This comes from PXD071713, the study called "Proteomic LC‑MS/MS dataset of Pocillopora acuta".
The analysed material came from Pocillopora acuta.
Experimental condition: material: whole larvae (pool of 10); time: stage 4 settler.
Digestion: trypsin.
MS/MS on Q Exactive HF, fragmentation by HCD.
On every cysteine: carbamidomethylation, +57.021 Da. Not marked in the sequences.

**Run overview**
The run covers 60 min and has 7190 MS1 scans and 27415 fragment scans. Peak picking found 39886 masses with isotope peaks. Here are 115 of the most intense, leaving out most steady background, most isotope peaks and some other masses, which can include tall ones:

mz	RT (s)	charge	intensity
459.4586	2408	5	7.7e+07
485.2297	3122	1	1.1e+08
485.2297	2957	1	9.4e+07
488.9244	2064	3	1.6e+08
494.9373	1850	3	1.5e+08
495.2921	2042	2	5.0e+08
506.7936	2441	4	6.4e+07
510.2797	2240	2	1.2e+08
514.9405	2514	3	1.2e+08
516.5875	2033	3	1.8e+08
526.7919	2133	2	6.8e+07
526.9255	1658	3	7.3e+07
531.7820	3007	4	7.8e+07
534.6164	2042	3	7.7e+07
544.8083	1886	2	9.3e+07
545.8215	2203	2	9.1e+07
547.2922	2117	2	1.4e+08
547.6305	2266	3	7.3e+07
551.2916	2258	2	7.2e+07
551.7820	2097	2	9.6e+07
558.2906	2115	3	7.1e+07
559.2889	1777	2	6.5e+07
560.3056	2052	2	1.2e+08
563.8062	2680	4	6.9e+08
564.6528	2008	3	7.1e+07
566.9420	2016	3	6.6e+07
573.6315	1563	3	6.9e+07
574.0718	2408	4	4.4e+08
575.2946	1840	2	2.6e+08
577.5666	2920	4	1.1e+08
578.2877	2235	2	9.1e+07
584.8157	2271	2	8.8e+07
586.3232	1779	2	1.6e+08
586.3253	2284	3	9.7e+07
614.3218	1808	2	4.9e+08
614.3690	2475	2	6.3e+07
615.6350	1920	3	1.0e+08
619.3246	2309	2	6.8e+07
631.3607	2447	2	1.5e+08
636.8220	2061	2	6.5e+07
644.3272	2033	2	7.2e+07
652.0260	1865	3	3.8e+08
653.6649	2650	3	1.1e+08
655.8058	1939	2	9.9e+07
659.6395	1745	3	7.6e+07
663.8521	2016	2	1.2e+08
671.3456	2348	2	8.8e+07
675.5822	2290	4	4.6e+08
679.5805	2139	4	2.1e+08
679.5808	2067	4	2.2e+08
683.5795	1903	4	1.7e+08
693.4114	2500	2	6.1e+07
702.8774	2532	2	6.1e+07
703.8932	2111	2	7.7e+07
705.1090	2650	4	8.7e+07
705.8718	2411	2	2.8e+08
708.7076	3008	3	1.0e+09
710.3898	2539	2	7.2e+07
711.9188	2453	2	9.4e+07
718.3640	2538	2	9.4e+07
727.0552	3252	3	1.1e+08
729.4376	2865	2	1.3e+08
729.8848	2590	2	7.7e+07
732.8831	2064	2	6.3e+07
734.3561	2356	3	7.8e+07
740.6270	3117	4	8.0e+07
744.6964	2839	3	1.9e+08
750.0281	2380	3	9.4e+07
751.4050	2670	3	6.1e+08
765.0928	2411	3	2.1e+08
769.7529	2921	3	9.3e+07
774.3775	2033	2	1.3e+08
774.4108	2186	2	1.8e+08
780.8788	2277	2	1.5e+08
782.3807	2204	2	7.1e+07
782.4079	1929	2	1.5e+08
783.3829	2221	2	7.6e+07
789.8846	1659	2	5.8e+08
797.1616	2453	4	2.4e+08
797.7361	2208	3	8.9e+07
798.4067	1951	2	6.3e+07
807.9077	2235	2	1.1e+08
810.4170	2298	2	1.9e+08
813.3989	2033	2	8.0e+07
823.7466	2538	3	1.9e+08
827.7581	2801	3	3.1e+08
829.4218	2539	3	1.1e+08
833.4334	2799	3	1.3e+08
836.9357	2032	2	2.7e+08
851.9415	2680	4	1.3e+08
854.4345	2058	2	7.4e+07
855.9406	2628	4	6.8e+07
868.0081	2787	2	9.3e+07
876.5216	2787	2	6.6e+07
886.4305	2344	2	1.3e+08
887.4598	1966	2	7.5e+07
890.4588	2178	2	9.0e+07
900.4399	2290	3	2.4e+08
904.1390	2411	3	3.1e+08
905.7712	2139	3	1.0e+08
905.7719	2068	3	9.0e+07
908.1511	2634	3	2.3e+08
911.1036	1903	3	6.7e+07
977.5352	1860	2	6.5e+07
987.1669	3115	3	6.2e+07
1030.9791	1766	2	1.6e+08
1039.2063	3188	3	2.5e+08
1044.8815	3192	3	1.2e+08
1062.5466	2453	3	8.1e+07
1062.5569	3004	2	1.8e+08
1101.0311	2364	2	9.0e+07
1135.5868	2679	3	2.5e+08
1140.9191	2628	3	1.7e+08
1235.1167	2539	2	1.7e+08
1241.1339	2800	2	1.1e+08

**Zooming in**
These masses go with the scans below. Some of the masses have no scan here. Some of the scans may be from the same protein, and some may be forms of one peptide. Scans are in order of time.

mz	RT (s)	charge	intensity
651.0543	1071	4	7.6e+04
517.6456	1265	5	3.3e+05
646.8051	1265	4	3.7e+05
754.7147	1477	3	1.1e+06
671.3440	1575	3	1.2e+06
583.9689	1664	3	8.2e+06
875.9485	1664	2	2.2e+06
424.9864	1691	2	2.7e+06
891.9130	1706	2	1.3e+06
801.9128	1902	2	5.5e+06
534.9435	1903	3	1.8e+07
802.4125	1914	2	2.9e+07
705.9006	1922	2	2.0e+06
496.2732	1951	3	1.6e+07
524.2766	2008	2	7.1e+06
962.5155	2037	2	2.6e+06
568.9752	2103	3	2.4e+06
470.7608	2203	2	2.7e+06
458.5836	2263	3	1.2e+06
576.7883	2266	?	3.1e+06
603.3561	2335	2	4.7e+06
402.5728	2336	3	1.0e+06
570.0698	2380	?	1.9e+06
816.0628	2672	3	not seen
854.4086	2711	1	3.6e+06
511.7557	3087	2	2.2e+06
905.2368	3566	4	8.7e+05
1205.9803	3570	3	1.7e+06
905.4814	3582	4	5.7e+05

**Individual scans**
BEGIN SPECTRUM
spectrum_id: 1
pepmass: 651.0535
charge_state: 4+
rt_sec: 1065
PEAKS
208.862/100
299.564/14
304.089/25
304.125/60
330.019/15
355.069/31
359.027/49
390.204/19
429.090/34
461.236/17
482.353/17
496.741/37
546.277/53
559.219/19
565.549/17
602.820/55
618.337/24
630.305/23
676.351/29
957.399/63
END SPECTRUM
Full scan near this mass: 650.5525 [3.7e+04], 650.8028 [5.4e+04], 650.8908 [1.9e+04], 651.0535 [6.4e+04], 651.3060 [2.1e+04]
Leading candidate: LNQHHPGHAVIFM[Oxidation]GSPSDVDHCK with an M+2 precursor (0.90)
Source protein: PurE domain-containing protein (pdam_00016120, A0A3M6UB43, Pocillopora damicornis)
Peak labels: y8 at 957.399, b11²⁺ at 602.820, b10²⁺ at 546.277, b9²⁺ at 496.741, b12²⁺ at 676.351, b5 at 630.305, y4 at 559.219

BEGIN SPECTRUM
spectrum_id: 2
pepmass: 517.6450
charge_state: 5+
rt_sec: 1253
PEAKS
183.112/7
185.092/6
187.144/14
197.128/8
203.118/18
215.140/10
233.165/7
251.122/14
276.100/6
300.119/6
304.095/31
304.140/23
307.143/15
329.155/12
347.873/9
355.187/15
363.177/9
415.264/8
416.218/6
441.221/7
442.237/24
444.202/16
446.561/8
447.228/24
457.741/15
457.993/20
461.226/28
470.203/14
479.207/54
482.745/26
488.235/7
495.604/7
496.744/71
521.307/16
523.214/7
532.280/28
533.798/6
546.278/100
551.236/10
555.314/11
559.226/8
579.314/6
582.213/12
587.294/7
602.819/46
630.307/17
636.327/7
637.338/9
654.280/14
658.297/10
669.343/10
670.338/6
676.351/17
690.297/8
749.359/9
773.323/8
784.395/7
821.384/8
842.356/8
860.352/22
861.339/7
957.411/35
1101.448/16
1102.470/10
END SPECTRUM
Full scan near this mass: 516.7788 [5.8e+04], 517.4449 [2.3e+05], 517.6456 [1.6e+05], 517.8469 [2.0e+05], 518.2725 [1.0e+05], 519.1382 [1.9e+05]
Leading candidate: LNQHHPGHAVIFMGSPSDVDHCK with an M+1 precursor (0.99)
Source protein: PurE domain-containing protein (pdam_00016120, A0A3M6UB43, Pocillopora damicornis)
Peak labels: b10²⁺ at 546.278, b9²⁺ at 496.744, y8²⁺ at 479.207, b11²⁺ at 602.819, y8 at 957.411, b8²⁺ at 461.226, y7 at 860.352, b12²⁺ at 676.351, b5 at 630.307, y10 at 1101.448, y3 at 444.202, b6-H2O²⁺ at 355.187, y2 at 307.143, y8-H2O²⁺ at 470.203, y5 at 658.297, y10²⁺ at 551.236, int(PGHA) at 363.177, y6 at 773.323, y12²⁺ at 690.297, y4 at 559.226, y7-H2O at 842.356, b9-NH3²⁺ at 488.235, b7 at 784.395, int(MGS) at 276.100, int(SP) at 185.092, int(PSD) at 300.119

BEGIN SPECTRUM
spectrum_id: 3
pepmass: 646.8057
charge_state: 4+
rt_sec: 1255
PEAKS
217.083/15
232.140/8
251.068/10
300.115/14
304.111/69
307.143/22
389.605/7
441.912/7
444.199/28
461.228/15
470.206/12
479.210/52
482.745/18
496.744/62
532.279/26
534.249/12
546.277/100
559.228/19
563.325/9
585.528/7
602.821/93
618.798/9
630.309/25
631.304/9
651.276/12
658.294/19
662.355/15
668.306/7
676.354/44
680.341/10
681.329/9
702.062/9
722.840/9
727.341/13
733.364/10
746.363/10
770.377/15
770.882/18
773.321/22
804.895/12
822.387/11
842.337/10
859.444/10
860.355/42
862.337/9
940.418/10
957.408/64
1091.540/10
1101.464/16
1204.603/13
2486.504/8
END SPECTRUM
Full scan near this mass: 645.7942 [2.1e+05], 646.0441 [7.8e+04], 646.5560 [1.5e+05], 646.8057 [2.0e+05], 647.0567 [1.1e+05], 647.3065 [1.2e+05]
Leading candidate: LNQHHPGHAVIFMGSPSDVDHCK with an M+1 precursor (0.99)
Source protein: PurE domain-containing protein (pdam_00016120, A0A3M6UB43, Pocillopora damicornis)
Peak labels: b10²⁺ at 546.277, b11²⁺ at 602.821, y8 at 957.408, b9²⁺ at 496.744, y8²⁺ at 479.210, b12²⁺ at 676.354, y7 at 860.355, y3 at 444.199, b5 at 630.309, y2 at 307.143, y6 at 773.321, y4 at 559.228, y5 at 658.294, b14²⁺ iso1 at 770.882, y10 at 1101.464, b14²⁺ at 770.377, b8²⁺ at 461.228, b15-H2O²⁺ at 804.895, int(PSDVDH) at 651.276, y8-H2O²⁺ at 470.206, b10 at 1091.540, y7-H2O at 842.337, b13-NH3²⁺ at 733.364

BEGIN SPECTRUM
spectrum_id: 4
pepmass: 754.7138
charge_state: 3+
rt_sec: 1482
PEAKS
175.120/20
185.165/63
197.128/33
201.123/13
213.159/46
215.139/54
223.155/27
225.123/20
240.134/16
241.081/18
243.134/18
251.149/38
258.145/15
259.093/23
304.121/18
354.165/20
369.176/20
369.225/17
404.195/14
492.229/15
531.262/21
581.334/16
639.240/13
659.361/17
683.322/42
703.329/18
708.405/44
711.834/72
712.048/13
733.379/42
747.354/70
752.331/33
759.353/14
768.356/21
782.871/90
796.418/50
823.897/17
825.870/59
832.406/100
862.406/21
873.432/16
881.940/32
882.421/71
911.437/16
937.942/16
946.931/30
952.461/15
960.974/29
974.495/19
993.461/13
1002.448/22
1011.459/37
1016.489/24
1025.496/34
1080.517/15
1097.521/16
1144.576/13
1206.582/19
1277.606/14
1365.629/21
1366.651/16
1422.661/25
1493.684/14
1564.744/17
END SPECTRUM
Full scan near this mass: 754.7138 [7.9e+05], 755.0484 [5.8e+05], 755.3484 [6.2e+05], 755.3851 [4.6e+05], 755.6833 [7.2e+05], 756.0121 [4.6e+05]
Leading candidate: VLEGTVVAAGPGNWDHKNNQR (0.99)
Source protein: 10 kDa heat shock protein, mitochondrial (PMEA_00014317, A0AAU9WYB0, Pocillopora meandrina)
Peak labels: y15²⁺ at 832.406, y14²⁺ at 782.871, y12²⁺ at 711.834, y13²⁺ at 747.354, a2 at 185.165, int(LE-CO) at 215.139, y6 at 796.418, b2 at 213.159, y11²⁺ at 683.322, y19²⁺ at 1025.496, y16²⁺ at 881.940, y18²⁺ at 960.974, y12 at 1422.661, y19-H2O²⁺ at 1016.489, y11 at 1365.629, y4 at 531.262, int(LE-H2O) at 225.123, y1 at 175.120, int(LE) at 243.134, y14 at 1564.744, y15-NH3²⁺ at 823.897, y5 at 659.361, y16-NH3²⁺ at 873.432, y7 at 911.437, b6-H2O at 581.334, y8 at 1097.521, int(GTV-H2O) at 240.134, int(GTV) at 258.145, y18-NH3²⁺ at 952.461, int(TV) at 201.123

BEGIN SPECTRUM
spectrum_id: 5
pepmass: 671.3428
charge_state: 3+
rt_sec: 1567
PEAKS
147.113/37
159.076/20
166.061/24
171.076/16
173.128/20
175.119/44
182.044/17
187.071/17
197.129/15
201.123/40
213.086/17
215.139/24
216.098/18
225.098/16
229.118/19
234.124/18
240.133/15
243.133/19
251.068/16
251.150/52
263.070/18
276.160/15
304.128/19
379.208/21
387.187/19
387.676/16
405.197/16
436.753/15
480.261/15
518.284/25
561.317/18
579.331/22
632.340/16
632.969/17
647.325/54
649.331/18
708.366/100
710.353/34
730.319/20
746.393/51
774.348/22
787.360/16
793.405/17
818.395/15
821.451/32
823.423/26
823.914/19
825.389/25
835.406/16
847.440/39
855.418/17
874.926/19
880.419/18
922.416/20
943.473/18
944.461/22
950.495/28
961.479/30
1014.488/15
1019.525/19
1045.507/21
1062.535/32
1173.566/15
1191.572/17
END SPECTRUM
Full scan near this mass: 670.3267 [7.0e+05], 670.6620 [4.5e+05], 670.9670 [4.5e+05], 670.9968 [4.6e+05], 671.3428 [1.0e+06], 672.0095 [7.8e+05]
Leading candidate: IHQTVEIETNTVEIEEK (0.99)
Source protein: Septin (pdam_00018425, A0A3M6U8C5, Pocillopora damicornis)
Peak labels: b6 at 708.366, y5 at 647.325, b2 at 251.150, y6 at 746.393, int(TV) at 201.123, y7 at 847.440, y1 at 147.113, y9 at 1062.535, b7 at 821.451, y8 at 961.479, b8 at 950.495, y4 at 518.284, int(EI-CO) at 215.139, b5 at 579.331, y8-NH3 at 944.461, y9-NH3 at 1045.507, b3 at 379.208, int(TV-CO) at 173.128, int(VE) at 229.118, y3-H2O at 387.187, int(EI) at 243.133, int(TN) at 216.098, b5-H2O at 561.317, y8-H2O at 943.473, y10 at 1191.572, y3 at 405.197, b4 at 480.261, y10-H2O at 1173.566

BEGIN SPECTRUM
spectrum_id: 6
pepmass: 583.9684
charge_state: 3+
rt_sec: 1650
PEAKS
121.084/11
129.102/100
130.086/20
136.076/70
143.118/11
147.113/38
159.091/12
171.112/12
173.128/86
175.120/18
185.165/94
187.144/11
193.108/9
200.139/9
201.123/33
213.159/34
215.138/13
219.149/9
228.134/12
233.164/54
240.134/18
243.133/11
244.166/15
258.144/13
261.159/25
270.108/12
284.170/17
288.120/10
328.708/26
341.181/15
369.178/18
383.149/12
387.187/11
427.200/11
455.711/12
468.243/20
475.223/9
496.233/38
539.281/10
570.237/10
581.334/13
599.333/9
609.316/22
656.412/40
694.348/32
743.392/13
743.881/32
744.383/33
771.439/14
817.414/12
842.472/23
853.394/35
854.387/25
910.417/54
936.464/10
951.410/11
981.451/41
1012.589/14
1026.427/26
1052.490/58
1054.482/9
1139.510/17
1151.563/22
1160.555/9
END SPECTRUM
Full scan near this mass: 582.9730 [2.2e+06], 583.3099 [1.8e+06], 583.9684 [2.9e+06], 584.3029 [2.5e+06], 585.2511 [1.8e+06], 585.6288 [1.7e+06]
Compared with scan 4, the neutral mass is about 512.24 Da lighter. The peaks in common include that scan's b2. Shifted by that mass, divided by the ion's charge: that scan's y11 to 853.394 (y7 here), y11²⁺ to 427.200 (y7²⁺ here), y12 to 910.417 (y8 here), y12²⁺ to 455.711 (y8²⁺ here), y14 to 1052.490 (y10 here).
Leading candidate: VLEGTVVAAGPGNWDHK (0.99)
Source protein: 10 kDa heat shock protein, mitochondrial (PMEA_00014317, A0AAU9WYB0, Pocillopora meandrina)
Peak labels: y1-H2O at 129.102, a2 at 185.165, y10 at 1052.490, y8 at 910.417, y9 at 981.451, y1 at 147.113, y7 at 853.394, b2 at 213.159, y11 at 1151.563, y1-NH3 at 130.086, int(GTV-H2O) at 240.134, y2 at 284.170, b6-H2O at 581.334, int(GTV) at 258.144, W immonium at 159.091, int(EGT-H2O) at 270.108, y8²⁺ at 455.711, int(EGTV) at 387.187, y7²⁺ at 427.200, int(EGT) at 288.120, b6 at 599.333

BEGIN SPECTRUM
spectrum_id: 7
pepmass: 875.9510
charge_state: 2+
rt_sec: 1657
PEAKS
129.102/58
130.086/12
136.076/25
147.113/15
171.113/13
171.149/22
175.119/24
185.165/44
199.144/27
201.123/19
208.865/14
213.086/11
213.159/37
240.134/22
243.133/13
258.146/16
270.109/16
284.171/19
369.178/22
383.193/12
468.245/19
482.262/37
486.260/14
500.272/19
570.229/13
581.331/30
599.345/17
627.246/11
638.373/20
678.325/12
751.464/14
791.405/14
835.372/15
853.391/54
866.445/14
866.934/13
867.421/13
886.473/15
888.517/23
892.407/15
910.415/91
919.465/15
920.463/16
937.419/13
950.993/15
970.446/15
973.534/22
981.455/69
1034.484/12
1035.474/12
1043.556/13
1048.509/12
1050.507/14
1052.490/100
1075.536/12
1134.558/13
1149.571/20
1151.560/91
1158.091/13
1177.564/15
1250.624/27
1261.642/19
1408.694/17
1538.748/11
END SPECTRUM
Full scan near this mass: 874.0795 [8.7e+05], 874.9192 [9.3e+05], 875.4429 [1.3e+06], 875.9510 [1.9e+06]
Leading candidate: VLEGTVVAAGPGNWDHK with an M+1 precursor (0.99)
Source protein: 10 kDa heat shock protein, mitochondrial (PMEA_00014317, A0AAU9WYB0, Pocillopora meandrina)
Peak labels: y10 at 1052.490, y8 at 910.415, y11 at 1151.560, y9 at 981.455, y1-H2O at 129.102, y7 at 853.391, a2 at 185.165, b2 at 213.159, b5-H2O at 482.262, b6-H2O at 581.331, int(VV) at 199.144, y12 at 1250.624, int(VV-CO) at 171.149, int(GTV-H2O) at 240.134, int(TV) at 201.123, b5 at 500.272, y2 at 284.171, y14 at 1408.694, b6 at 599.345, int(GTV) at 258.146, y8-H2O at 892.407, y1 at 147.113, precursor-H2O²⁺ at 866.445, int(LE) at 243.133, int(VA) at 171.113, precursor-NH3²⁺ at 866.934, int(PGNWD) at 570.229, y10-H2O at 1034.484, y1-NH3 at 130.086

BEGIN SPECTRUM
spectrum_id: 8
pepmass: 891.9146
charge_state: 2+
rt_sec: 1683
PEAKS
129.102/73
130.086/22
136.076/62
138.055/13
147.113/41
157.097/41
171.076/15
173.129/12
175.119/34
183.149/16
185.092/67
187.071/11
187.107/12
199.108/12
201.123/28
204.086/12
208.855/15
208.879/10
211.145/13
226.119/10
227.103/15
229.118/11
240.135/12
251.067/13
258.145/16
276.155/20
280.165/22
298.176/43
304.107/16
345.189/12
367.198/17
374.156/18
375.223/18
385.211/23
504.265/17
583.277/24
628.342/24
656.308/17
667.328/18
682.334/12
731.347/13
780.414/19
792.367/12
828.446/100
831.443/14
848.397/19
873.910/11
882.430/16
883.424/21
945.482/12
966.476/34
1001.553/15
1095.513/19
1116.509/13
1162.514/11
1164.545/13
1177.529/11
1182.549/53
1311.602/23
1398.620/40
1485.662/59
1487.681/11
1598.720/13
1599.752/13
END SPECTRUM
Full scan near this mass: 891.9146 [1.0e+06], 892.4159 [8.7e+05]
Leading candidate: SPLSSESEGELYEVEK (0.99)
Source protein: Chromo domain-containing protein (PMEA_00028871, A0AAU9W0D4, Pocillopora meandrina)
Peak labels: y1-H2O at 129.102, b2 at 185.092, Y immonium at 136.076, y13 at 1485.662, y10 at 1182.549, b3 at 298.176, y1 at 147.113, a2 at 157.097, y12 at 1398.620, y8 at 966.476, int(LS) at 201.123, b6-H2O at 583.277, y11 at 1311.602, b4 at 385.211, y1-NH3 at 130.086, b3-H2O at 280.165, y2 at 276.155, y9 at 1095.513, y6 at 780.414, y15²⁺ at 848.397, y3 at 375.223, y5 at 667.328, b4-H2O at 367.198, y4 at 504.265, y11²⁺ at 656.308, y2-H2O at 258.145, int(PL-CO) at 183.149, int(PL) at 211.145, y14 at 1598.720, b11 at 1116.509, y10-H2O at 1164.545, int(LS-CO) at 173.129, int(EG) at 187.071, int(EV) at 229.118

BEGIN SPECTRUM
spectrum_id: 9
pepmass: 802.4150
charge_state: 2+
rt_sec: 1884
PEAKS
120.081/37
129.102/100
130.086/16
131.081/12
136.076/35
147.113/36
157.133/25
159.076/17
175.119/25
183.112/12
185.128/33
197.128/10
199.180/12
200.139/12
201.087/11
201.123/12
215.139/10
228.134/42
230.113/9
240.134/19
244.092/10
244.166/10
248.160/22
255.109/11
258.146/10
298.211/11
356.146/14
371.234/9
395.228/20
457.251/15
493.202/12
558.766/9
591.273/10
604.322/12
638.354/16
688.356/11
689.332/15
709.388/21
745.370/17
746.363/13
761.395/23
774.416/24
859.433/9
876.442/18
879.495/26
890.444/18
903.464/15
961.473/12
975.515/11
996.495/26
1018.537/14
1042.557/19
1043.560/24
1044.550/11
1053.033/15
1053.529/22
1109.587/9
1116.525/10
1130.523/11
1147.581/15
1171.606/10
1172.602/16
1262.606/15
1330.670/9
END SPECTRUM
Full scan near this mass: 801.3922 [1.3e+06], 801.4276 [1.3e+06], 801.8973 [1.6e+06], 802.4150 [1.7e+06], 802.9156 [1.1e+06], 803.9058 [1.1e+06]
Leading candidate: INLDEKEYFIYR with an M+1 precursor (0.99)
Source protein: 10 kDa heat shock protein, mitochondrial (PMEA_00014317, A0AAU9WYB0, Pocillopora meandrina)
Peak labels: b2 at 228.134, F immonium at 120.081, Y immonium at 136.076, y1 at 175.119, y5 at 761.395, y6 at 890.444, y11²⁺ at 745.370, y8 at 1147.581, y9 at 1262.606, y7 at 1018.537, a2 at 200.139

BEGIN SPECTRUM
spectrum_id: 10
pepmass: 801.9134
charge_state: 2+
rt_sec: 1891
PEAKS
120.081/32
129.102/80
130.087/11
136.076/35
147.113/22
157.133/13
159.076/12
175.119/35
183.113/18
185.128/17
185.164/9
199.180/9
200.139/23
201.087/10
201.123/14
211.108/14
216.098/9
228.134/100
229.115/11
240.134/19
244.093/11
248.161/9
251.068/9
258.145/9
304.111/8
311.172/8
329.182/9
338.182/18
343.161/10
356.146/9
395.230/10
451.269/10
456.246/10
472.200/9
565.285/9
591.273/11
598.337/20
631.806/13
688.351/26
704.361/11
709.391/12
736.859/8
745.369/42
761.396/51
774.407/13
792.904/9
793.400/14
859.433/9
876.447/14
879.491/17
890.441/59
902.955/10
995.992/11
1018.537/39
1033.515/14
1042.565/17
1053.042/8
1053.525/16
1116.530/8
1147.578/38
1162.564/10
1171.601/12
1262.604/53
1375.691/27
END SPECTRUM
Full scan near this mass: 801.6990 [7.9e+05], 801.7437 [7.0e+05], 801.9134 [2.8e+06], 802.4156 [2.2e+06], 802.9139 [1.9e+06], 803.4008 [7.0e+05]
Leading candidate: INLDEKEYFIYR (0.99)
Source protein: 10 kDa heat shock protein, mitochondrial (PMEA_00014317, A0AAU9WYB0, Pocillopora meandrina)
Peak labels: b2 at 228.134, y6 at 890.441, y9 at 1262.604, y5 at 761.396, y11²⁺ at 745.369, y7 at 1018.537, y8 at 1147.578, y1 at 175.119, Y immonium at 136.076, F immonium at 120.081, y10 at 1375.691, y10²⁺ at 688.351, a2 at 200.139, y4 at 598.337, int(EK-H2O) at 240.134, y2 at 338.182, precursor-NH3²⁺ at 793.400, b2-NH3 at 211.108, y9²⁺ at 631.806, y3 at 451.269, b4 at 456.246, int(NLD) at 343.161, int(EK) at 258.145, y8-H2O²⁺ at 565.285, precursor-H2O²⁺ at 792.904, y11-NH3²⁺ at 736.859
Likely interfering peptide: ISQLESELNDLQSK, 2+, precursor 802.41. Ions: y1 at 147.113, b2 at 201.123, b3 at 329.182, y6 at 704.361, y9 at 1033.515, y10 at 1162.564

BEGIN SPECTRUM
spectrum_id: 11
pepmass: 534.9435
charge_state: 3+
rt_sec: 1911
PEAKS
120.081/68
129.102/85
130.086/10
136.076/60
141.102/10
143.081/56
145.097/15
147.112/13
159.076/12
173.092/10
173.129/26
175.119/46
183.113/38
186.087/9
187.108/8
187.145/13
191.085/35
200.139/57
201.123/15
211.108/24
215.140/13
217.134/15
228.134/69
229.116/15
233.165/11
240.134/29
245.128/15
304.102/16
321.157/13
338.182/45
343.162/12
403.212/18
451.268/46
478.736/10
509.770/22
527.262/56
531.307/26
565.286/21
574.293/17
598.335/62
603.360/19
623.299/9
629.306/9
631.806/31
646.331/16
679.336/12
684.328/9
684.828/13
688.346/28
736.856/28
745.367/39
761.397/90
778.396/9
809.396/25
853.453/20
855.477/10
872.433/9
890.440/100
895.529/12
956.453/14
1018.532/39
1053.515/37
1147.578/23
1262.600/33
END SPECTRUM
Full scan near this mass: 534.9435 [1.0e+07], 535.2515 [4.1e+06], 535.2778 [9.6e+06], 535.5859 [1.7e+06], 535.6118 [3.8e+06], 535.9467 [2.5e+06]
The same neutral mass as scan 10, at another charge and at about the same time. The peaks in common include that scan's y5, y6, y7, y8, y9, y9²⁺, y10²⁺ and y11²⁺.
Leading candidate: INLDEKEYFIYR (0.99)
Source protein: 10 kDa heat shock protein, mitochondrial (PMEA_00014317, A0AAU9WYB0, Pocillopora meandrina)
Peak labels: y6 at 890.440, y5 at 761.397, b2 at 228.134, F immonium at 120.081, y4 at 598.335, Y immonium at 136.076, a2 at 200.139, y1 at 175.119, y3 at 451.268, y2 at 338.182, y7 at 1018.532, y11²⁺ at 745.367, y9 at 1262.600, y9²⁺ at 631.806, y11-NH3²⁺ at 736.856, y10²⁺ at 688.346, b2-NH3 at 211.108, y8 at 1147.578, y7²⁺ at 509.770, y8-H2O²⁺ at 565.286, y8²⁺ at 574.293, int(LD-CO) at 201.123, int(LD) at 229.116, y2-NH3 at 321.157, int(NLD) at 343.162, y10-H2O²⁺ at 679.336, y6-H2O at 872.433

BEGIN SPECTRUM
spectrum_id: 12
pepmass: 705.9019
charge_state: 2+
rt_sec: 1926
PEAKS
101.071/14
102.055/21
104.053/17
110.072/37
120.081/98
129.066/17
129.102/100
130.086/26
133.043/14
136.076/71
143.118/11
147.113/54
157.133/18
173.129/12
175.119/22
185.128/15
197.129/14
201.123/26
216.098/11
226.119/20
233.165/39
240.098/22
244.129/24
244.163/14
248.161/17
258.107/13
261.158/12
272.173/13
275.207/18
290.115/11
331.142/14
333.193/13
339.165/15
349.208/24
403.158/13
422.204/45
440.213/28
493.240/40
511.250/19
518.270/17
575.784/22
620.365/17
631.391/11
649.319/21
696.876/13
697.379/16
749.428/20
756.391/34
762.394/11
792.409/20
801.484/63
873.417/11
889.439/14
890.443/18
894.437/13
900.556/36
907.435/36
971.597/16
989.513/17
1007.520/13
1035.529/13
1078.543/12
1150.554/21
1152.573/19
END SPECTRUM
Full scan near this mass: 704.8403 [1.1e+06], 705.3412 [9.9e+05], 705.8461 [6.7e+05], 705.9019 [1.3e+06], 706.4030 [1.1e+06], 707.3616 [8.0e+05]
Leading candidate: [Gln->pyro-Glu]-QLNTAVGLAVADKK (0.90)
Source protein: PurE domain-containing protein (pdam_00016120, A0A3M6UB43, Pocillopora damicornis)
Peak labels: y1-H2O at 129.102, y8 at 801.484, y1 at 147.113, b4-H2O at 422.204, b5-H2O at 493.240, y9 at 900.556, b4 at 440.213, y1-NH3 at 130.086, b5 at 511.250, y2 at 275.207, precursor-NH3²⁺ at 697.379, y10 at 971.597, b3 at 339.165, Q immonium at 101.071, a2 at 197.129

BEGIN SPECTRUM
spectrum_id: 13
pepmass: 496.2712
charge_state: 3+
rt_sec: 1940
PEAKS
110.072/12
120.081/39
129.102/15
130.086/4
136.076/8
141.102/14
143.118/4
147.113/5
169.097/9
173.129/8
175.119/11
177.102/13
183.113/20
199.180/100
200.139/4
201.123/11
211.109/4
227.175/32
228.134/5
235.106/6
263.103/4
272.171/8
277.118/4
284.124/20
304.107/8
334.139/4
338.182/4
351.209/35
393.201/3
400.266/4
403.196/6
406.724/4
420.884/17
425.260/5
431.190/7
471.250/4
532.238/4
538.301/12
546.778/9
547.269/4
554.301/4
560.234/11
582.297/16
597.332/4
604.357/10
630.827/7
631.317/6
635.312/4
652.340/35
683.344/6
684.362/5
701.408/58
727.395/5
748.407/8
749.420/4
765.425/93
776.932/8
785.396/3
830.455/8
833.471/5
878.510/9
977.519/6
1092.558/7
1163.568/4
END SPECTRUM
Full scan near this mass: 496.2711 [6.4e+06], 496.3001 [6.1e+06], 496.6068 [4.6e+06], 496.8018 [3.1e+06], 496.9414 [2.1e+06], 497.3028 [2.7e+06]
Leading candidate: QVGIFGVHEICVK with an M+1 precursor (0.35)
Source protein: Uncharacterized protein (pdam_00014399, A0A3M6UFA6, Pocillopora damicornis), if the peptide is right
Peak labels: F immonium at 120.081, y1-H2O at 129.102, H immonium at 110.072, y5-NH3 at 631.317, y1 at 147.113, b2 at 228.134, y1-NH3 at 130.086, y8²⁺ at 471.250, b2-NH3 at 211.109, a2 at 200.139, y6 at 785.396, y6²⁺ at 393.201

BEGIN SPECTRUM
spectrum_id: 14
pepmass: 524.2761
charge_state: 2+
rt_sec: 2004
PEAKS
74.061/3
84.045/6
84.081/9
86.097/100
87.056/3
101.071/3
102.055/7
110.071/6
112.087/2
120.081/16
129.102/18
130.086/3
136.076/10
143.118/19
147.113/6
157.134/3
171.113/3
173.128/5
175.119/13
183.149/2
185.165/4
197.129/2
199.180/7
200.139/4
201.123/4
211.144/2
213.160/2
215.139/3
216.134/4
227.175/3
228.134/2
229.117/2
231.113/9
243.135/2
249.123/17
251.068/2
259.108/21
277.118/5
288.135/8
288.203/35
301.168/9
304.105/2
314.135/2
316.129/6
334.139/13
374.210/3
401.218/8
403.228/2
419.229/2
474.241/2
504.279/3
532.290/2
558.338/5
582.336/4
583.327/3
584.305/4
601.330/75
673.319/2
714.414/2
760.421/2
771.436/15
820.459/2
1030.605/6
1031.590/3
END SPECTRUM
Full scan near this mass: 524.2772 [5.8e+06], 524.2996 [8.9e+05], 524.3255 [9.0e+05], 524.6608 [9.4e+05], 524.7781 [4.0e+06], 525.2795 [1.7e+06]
Leading candidate: EFGIPTDLR (0.99)
Source protein: PurE domain-containing protein (pdam_00016120, A0A3M6UB43, Pocillopora damicornis)
Peak labels: L/I immonium at 86.097, y5 at 601.330, y2 at 288.203, b2-H2O at 259.108, int(GI-CO) at 143.118, a2 at 249.123, F immonium at 120.081, y7 at 771.436, b3 at 334.139, y1 at 175.119, y5²⁺ at 301.168, a1 at 102.055, E-H2O immonium at 84.045, b3-H2O at 316.129, b2 at 277.118, y5-NH3 at 584.305, int(DL-CO) at 201.123, y4 at 504.279, T immonium at 74.061, int(GI) at 171.113, int(PTD) at 314.135, int(IP-CO) at 183.149, y3 at 403.228, int(DL) at 229.117, int(IP) at 211.144, R-NH3 immonium at 112.087, y6 at 714.414

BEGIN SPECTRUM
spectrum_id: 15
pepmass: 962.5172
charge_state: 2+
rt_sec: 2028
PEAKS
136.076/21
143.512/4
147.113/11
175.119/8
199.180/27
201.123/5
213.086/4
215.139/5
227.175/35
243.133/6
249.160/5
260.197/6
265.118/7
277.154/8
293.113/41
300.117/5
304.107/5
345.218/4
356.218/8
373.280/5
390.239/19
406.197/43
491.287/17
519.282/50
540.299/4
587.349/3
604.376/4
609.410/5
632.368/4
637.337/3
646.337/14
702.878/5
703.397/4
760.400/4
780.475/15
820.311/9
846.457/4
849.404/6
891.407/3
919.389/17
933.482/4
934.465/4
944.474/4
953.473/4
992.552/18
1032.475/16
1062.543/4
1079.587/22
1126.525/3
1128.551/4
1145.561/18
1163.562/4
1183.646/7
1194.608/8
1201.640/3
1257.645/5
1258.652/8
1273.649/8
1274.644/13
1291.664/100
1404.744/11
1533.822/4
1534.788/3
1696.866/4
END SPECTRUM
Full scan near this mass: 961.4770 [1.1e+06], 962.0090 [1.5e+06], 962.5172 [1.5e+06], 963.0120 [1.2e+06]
Leading candidate: IIYELPDSPDGNHVLLK with an M+1 precursor (0.99)
Source protein: PurE domain-containing protein (pdam_00016120, A0A3M6UB43, Pocillopora damicornis)
Peak labels: y12 at 1291.664, b4 at 519.282, int(IYE) at 406.197, int(YE) at 293.113, b2 at 227.175, a2 at 199.180, y10 at 1079.587, Y immonium at 136.076, b3 at 390.239, y9 at 992.552, a4 at 491.287, y7 at 780.475, y12²⁺ at 646.337, y12-NH3 at 1274.644, y13 at 1404.744, y1 at 147.113, int(IY) at 277.154, y12-H2O at 1273.649, y11 at 1194.608, int(YE-CO) at 265.118, int(EL) at 243.133, y2 at 260.197, y5 at 609.410, y3 at 373.280, int(EL-CO) at 215.139, int(IY-CO) at 249.160, int(PDS) at 300.117, y13²⁺ at 702.878, y15 at 1696.866, int(PD) at 213.086, y10²⁺ at 540.299, b5 at 632.368, y12-H2O²⁺ at 637.337

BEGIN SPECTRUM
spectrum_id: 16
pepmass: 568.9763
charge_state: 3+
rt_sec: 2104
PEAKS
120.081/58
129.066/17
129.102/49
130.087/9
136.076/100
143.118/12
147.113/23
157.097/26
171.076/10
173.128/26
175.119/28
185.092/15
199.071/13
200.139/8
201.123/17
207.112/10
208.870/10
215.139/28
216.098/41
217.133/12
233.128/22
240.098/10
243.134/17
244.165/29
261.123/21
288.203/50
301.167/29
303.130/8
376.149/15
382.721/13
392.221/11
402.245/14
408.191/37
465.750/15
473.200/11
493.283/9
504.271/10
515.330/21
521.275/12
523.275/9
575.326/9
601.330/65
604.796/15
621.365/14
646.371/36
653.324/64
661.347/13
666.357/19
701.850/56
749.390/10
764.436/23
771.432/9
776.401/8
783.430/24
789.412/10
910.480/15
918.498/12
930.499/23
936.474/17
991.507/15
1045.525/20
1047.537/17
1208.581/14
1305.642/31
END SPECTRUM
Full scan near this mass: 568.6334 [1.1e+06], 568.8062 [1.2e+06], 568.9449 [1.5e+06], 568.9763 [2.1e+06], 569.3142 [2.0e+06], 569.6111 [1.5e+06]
Against scan 14, this peptide measures about 657.37 Da heavier. Recurring here: scan 14's y1, y2, y4, y5, y5²⁺ and y7. Moved by the same mass: scan 14's b3 to 991.507 (b9 here).
Leading candidate: IESSLKEFGIPTDLR (0.99)
Source protein: PurE domain-containing protein (pdam_00016120, A0A3M6UB43, Pocillopora damicornis)
Peak labels: y5 at 601.330, F immonium at 120.081, y2 at 288.203, y5²⁺ at 301.167, y1 at 175.119, a2 at 215.139, b2 at 243.134, y9 at 1047.537, b9 at 991.507, y8 at 918.498, y4 at 504.271, y7 at 771.432

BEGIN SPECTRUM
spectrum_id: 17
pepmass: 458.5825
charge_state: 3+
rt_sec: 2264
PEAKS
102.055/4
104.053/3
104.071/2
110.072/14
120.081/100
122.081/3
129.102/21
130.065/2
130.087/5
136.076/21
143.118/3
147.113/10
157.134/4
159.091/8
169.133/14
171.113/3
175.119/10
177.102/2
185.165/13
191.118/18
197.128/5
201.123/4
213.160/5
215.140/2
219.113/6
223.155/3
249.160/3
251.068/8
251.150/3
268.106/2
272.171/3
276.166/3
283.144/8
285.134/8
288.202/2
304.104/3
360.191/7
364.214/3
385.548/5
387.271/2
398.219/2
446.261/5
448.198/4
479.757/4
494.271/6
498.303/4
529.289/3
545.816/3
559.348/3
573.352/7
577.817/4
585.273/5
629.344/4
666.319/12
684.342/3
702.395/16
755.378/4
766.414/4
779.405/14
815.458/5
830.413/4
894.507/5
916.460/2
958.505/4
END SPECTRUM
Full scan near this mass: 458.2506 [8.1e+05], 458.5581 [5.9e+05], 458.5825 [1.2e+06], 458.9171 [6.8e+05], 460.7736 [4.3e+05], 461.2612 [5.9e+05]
Leading candidate: FAPVKLEM[Oxidation]FFK with an M+1 precursor (0.70)
Source protein: PurE domain-containing protein (pdam_00016120, A0A3M6UB43, Pocillopora damicornis), if the peptide is right
Peak labels: F immonium at 120.081, y1-H2O at 129.102, a2 at 191.118, y1 at 147.113, b2 at 219.113, y1-NH3 at 130.087, y9³⁺ at 385.548, y7-CH4SO at 894.507, y7 at 958.505, y6 at 830.413, y7²⁺ at 479.757, y9²⁺ at 577.817, y6-CH4SO at 766.414, E immonium at 102.055, y9-CH4SO²⁺ at 545.816, y8²⁺ at 529.289, M immonium at 104.053, b5²⁺ at 272.171

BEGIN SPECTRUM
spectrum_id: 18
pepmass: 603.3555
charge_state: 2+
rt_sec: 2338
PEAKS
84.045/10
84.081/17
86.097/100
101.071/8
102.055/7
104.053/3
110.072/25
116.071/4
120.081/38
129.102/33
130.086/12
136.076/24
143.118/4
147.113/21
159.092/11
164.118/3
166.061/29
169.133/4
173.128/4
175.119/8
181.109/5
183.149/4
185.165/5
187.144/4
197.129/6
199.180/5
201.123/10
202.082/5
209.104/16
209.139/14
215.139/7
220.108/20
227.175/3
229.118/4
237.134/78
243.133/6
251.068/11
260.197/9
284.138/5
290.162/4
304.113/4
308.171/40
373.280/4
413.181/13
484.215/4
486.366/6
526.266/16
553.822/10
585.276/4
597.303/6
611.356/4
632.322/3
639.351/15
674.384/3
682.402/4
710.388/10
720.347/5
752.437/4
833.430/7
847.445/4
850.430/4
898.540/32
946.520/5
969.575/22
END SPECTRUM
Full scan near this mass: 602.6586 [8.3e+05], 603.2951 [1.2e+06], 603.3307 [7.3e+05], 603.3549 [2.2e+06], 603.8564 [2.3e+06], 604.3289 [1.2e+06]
Leading candidate: VHAPWELLIK (0.99)
Source protein: Anoctamin (pdam_00008746, A0A3M6UA15, Pocillopora damicornis)
Peak labels: L/I immonium at 86.097, b2 at 237.134, b3 at 308.171, y1-H2O at 129.102, y7 at 898.540, H immonium at 110.072, y8 at 969.575, y1 at 147.113, K-NH3 immonium at 84.081, int(HA) at 209.104, int(PWEL) at 526.266, int(PWELL) at 639.351, a2 at 209.139, int(PWE) at 413.181, y1-NH3 at 130.086, W immonium at 159.092, E-H2O immonium at 84.045, y9²⁺ at 553.822, y2 at 260.197, b7 at 833.430, int(EL-CO) at 215.139, E immonium at 102.055, int(EL) at 243.133, y4 at 486.366, int(PW) at 284.138, int(HA-CO) at 181.109, b8 at 946.520, b6 at 720.347, int(LL-CO) at 199.180, y3 at 373.280, int(PWELLI) at 752.437, b3-H2O at 290.162, int(APWE) at 484.215, int(LL) at 227.175

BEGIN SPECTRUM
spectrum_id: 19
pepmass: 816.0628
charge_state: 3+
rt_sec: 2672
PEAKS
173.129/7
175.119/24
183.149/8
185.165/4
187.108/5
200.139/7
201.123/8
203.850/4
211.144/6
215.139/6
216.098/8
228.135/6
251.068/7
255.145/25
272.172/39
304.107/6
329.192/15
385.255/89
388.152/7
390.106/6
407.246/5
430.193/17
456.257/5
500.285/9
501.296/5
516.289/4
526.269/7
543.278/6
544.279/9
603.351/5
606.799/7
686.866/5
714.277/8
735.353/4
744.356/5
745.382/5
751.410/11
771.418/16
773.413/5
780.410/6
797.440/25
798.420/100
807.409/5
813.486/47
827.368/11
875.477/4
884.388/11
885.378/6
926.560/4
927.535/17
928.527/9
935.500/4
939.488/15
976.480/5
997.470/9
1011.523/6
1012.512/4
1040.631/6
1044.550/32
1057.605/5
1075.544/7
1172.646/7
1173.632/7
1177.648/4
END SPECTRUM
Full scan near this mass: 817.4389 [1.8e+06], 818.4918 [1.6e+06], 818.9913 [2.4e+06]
Leading candidate: HNDEAFIGINCDMIPLEVVTR with an M+3 precursor (0.65); or HNDEAFIGIN[Deamidated]CDMIPLEVVTR with an M+2 precursor (0.35)
The 1 Da shift has two readings: isotope or deamidation.
Source protein: PurE domain-containing protein (pdam_00016120, A0A3M6UB43, Pocillopora damicornis)
Peak labels (first sequence): y7 at 813.486, y1 at 175.119, b8 at 884.388, b7 at 827.368, b9 at 997.470, b6 at 714.277, y10 at 1172.646, y13²⁺ at 780.410, y7²⁺ at 407.246, y5 at 603.351, y9 at 1057.605, y8 at 926.560

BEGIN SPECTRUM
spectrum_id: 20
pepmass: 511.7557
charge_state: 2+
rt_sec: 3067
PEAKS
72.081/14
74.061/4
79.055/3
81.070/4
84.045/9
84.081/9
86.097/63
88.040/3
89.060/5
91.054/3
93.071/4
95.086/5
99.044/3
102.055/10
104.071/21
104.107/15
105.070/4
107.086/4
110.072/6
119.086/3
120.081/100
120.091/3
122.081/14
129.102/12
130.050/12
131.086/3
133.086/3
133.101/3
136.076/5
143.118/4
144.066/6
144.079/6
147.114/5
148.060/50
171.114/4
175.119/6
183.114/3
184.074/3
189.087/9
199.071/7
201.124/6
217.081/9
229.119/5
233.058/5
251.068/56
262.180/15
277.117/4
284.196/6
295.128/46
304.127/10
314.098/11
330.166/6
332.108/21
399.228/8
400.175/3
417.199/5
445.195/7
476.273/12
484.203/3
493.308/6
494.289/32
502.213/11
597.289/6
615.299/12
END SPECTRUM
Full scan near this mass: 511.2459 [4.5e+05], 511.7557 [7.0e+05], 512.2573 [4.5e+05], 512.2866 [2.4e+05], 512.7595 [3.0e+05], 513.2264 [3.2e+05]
Leading candidate: DTDILGIFE (0.95)
Source protein: 10 kDa heat shock protein, mitochondrial (PMEA_00014317, A0AAU9WYB0, Pocillopora meandrina)
Peak labels: F immonium at 120.081, L/I immonium at 86.097, y1 at 148.060, y2 at 295.128, b3 at 332.108, b6 at 615.299, y1-H2O at 130.050, b3-H2O at 314.098, E immonium at 102.055, a2 at 189.087, E-H2O immonium at 84.045, b2 at 217.081, b2-H2O at 199.071, b4 at 445.195, int(ILG) at 284.196, int(DI-CO) at 201.124, int(TDI) at 330.166, b6-H2O at 597.289, a4 at 417.199, int(DI) at 229.119, T immonium at 74.061, y2-H2O at 277.117, int(LG) at 171.114, int(LG-CO) at 143.118, a1 at 88.040

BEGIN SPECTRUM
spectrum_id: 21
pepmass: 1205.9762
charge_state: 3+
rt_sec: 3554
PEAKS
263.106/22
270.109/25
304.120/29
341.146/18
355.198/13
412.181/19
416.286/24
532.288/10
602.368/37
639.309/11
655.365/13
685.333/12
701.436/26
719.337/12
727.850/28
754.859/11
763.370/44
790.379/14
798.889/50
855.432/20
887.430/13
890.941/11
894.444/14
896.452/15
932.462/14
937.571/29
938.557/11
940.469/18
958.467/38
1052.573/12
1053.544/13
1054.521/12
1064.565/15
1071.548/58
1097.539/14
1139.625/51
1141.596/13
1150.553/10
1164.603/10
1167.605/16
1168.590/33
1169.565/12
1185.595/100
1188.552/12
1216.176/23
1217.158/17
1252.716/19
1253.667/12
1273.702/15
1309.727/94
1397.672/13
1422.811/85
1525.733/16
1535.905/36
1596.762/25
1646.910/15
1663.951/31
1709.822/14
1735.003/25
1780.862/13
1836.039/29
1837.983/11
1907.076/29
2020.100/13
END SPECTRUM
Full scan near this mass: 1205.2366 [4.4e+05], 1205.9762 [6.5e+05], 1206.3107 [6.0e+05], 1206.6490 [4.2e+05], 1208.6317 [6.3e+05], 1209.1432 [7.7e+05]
Leading candidate: LPSGLGCTTALNPDGAALATAQILGLSDHVVWGIVK (0.95)
Source protein: PurE domain-containing protein (pdam_00016120, A0A3M6UB43, Pocillopora damicornis)
Peak labels: b12 at 1185.595, y12 at 1309.727, y13 at 1422.811, b11 at 1071.548, y10 at 1139.625, b10 at 958.467, y5 at 602.368, y14 at 1535.905, y15 at 1663.951, y17 at 1836.039, y8 at 937.571, y18 at 1907.076, y6 at 701.436, b17 at 1596.762, y16 at 1735.003, int(PDG) at 270.109, y4 at 416.286, y24²⁺ at 1216.176, int(PDGAA) at 412.181, y11 at 1252.716, int(PDGA) at 341.146, b16 at 1525.733, b14 at 1397.672, b9 at 887.430, b11-H2O at 1053.544, b4 at 355.198, y12²⁺ at 655.365, b7 at 685.333

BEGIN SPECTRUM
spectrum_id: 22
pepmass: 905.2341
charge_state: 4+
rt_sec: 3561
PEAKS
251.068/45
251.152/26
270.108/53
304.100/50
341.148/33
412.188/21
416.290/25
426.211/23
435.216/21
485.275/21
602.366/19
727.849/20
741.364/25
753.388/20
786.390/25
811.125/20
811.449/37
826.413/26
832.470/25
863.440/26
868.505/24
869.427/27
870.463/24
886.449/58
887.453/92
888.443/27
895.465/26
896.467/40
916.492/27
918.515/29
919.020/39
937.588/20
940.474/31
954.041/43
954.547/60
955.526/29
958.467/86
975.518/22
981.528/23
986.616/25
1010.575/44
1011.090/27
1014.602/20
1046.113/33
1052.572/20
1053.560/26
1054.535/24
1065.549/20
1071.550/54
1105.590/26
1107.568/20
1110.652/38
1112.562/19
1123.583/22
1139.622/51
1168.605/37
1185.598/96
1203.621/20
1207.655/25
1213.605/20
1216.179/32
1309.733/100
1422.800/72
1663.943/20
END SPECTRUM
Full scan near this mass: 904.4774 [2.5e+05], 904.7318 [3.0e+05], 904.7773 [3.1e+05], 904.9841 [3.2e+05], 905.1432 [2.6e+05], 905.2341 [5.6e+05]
Leading candidate: LPSGLGCTTALNPDGAALATAQILGLSDHVVWGIVK with an M+2 precursor (0.90)
Source protein: PurE domain-containing protein (pdam_00016120, A0A3M6UB43, Pocillopora damicornis)
Peak labels: y12 at 1309.733, b12 at 1185.598, b10 at 958.467, y13 at 1422.800, y18²⁺ iso1 at 954.547, b11 at 1071.550, int(PDG) at 270.108, y10 at 1139.622, y19²⁺ at 1010.575, y18²⁺ at 954.041, y17²⁺ iso1 at 919.020, y20²⁺ at 1046.113, int(PDGA) at 341.148, y24²⁺ at 1216.179, b10-H2O at 940.474, y17²⁺ at 918.515, b9-H2O at 869.427, b11-H2O at 1053.560, y15²⁺ at 832.470, b8 at 786.390, y24-NH3²⁺ at 1207.655, y4 at 416.290, y24³⁺ at 811.125, y15 at 1663.943, y9 at 1052.572, y5 at 602.366

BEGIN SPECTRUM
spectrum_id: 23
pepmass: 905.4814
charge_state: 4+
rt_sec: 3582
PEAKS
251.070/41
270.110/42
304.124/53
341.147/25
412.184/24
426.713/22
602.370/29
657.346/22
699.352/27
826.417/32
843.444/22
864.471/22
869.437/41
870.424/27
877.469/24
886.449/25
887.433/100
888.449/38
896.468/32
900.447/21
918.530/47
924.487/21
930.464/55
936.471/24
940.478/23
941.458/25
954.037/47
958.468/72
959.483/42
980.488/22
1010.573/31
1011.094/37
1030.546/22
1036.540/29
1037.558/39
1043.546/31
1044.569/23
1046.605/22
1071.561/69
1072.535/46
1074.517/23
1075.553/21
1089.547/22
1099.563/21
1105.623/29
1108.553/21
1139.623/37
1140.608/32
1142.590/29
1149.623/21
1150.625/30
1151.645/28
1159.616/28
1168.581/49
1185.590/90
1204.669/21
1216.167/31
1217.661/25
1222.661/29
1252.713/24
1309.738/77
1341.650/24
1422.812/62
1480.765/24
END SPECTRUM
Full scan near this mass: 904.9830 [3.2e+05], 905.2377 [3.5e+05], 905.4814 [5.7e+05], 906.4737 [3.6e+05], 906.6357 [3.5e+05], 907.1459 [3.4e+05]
Leading candidate: LPSGLGCTTALNPDGAALATAQILGLSDHVVWGIVK with an M+3 precursor (0.65); or LPSGLGCTTALN[Deamidated]PDGAALATAQILGLSDHVVWGIVK with an M+2 precursor (0.25)
The 1 Da shift has two readings: isotope or deamidation.
Source protein: PurE domain-containing protein (pdam_00016120, A0A3M6UB43, Pocillopora damicornis)
Peak labels (first sequence): b9 at 887.433, b12 at 1185.590, y12 at 1309.738, b10 at 958.468, b11 at 1071.561, y13 at 1422.812, b12-NH3 at 1168.581, y18²⁺ at 954.037, y17²⁺ at 918.530, int(PDG) at 270.110, y10 at 1139.623, y19²⁺ at 1010.573, y24²⁺ at 1216.167, y5 at 602.370, int(PDGA) at 341.147, int(PDGAA) at 412.184, y11 at 1252.713

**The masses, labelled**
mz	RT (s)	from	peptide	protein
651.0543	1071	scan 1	LNQHHPGHAVIFM[Oxidation]GSPSDVDHCK with an M+2 precursor	PurE domain-containing protein (A0A3M6UB43)
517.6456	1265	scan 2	LNQHHPGHAVIFMGSPSDVDHCK with an M+1 precursor	PurE domain-containing protein (A0A3M6UB43)
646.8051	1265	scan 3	LNQHHPGHAVIFMGSPSDVDHCK with an M+1 precursor	PurE domain-containing protein (A0A3M6UB43)
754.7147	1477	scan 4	VLEGTVVAAGPGNWDHKNNQR	10 kDa heat shock protein, mitochondrial (A0AAU9WYB0)
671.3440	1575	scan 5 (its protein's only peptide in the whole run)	IHQTVEIETNTVEIEEK	Septin (A0A3M6U8C5) (rests on one peptide)
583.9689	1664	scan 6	VLEGTVVAAGPGNWDHK	10 kDa heat shock protein, mitochondrial (A0AAU9WYB0)
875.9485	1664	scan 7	VLEGTVVAAGPGNWDHK with an M+1 precursor	10 kDa heat shock protein, mitochondrial (A0AAU9WYB0)
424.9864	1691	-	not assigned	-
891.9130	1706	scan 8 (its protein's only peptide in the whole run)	SPLSSESEGELYEVEK	Chromo domain-containing protein (A0AAU9W0D4) (rests on one peptide)
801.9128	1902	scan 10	INLDEKEYFIYR	10 kDa heat shock protein, mitochondrial (A0AAU9WYB0)
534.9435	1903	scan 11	INLDEKEYFIYR	10 kDa heat shock protein, mitochondrial (A0AAU9WYB0)
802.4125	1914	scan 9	INLDEKEYFIYR with an M+1 precursor	10 kDa heat shock protein, mitochondrial (A0AAU9WYB0)
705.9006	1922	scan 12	[Gln->pyro-Glu]-QLNTAVGLAVADKK	PurE domain-containing protein (A0A3M6UB43)
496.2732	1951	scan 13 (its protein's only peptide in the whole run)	QVGIFGVHEICVK with an M+1 precursor (only a guess)	Uncharacterized protein (A0A3M6UFA6), if the peptide is right (rests on one peptide)
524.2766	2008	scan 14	EFGIPTDLR	PurE domain-containing protein (A0A3M6UB43)
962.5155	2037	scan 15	IIYELPDSPDGNHVLLK with an M+1 precursor	PurE domain-containing protein (A0A3M6UB43)
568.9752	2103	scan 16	IESSLKEFGIPTDLR	PurE domain-containing protein (A0A3M6UB43)
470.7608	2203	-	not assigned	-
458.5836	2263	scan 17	FAPVKLEM[Oxidation]FFK with an M+1 precursor (uncertain)	PurE domain-containing protein (A0A3M6UB43), if the peptide is right
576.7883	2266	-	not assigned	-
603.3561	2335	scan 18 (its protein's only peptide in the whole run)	VHAPWELLIK	Anoctamin (A0A3M6UA15) (rests on one peptide)
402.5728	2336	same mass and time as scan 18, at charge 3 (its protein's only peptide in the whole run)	VHAPWELLIK	Anoctamin (A0A3M6UA15) (rests on one peptide)
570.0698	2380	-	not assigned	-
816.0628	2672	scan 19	HNDEAFIGINCDMIPLEVVTR with an M+3 precursor (uncertain)	PurE domain-containing protein (A0A3M6UB43)
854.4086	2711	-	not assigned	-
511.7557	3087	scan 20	DTDILGIFE	10 kDa heat shock protein, mitochondrial (A0AAU9WYB0)
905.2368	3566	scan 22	LPSGLGCTTALNPDGAALATAQILGLSDHVVWGIVK with an M+2 precursor	PurE domain-containing protein (A0A3M6UB43)
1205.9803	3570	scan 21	LPSGLGCTTALNPDGAALATAQILGLSDHVVWGIVK	PurE domain-containing protein (A0A3M6UB43)
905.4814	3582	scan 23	LPSGLGCTTALNPDGAALATAQILGLSDHVVWGIVK with an M+3 precursor (uncertain)	PurE domain-containing protein (A0A3M6UB43)

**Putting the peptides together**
- Scans 1, 2, 3, 12, 14, 15, 16, 19, 21, 22 and 23: 7 peptides of PurE domain-containing protein (pdam_00016120, A0A3M6UB43, Pocillopora damicornis). These scans cover residues 23-39, 86-106, 264-286, 288-302, 372-407 and 410-423 of its 426 residues. Scan 17 may belong here too.
- Scans 4, 6, 7, 9, 10, 11 and 20: 4 peptides of 10 kDa heat shock protein, mitochondrial (PMEA_00014317, A0AAU9WYB0, Pocillopora meandrina). These scans cover residues 44-64 and 85-105 of its 105 residues.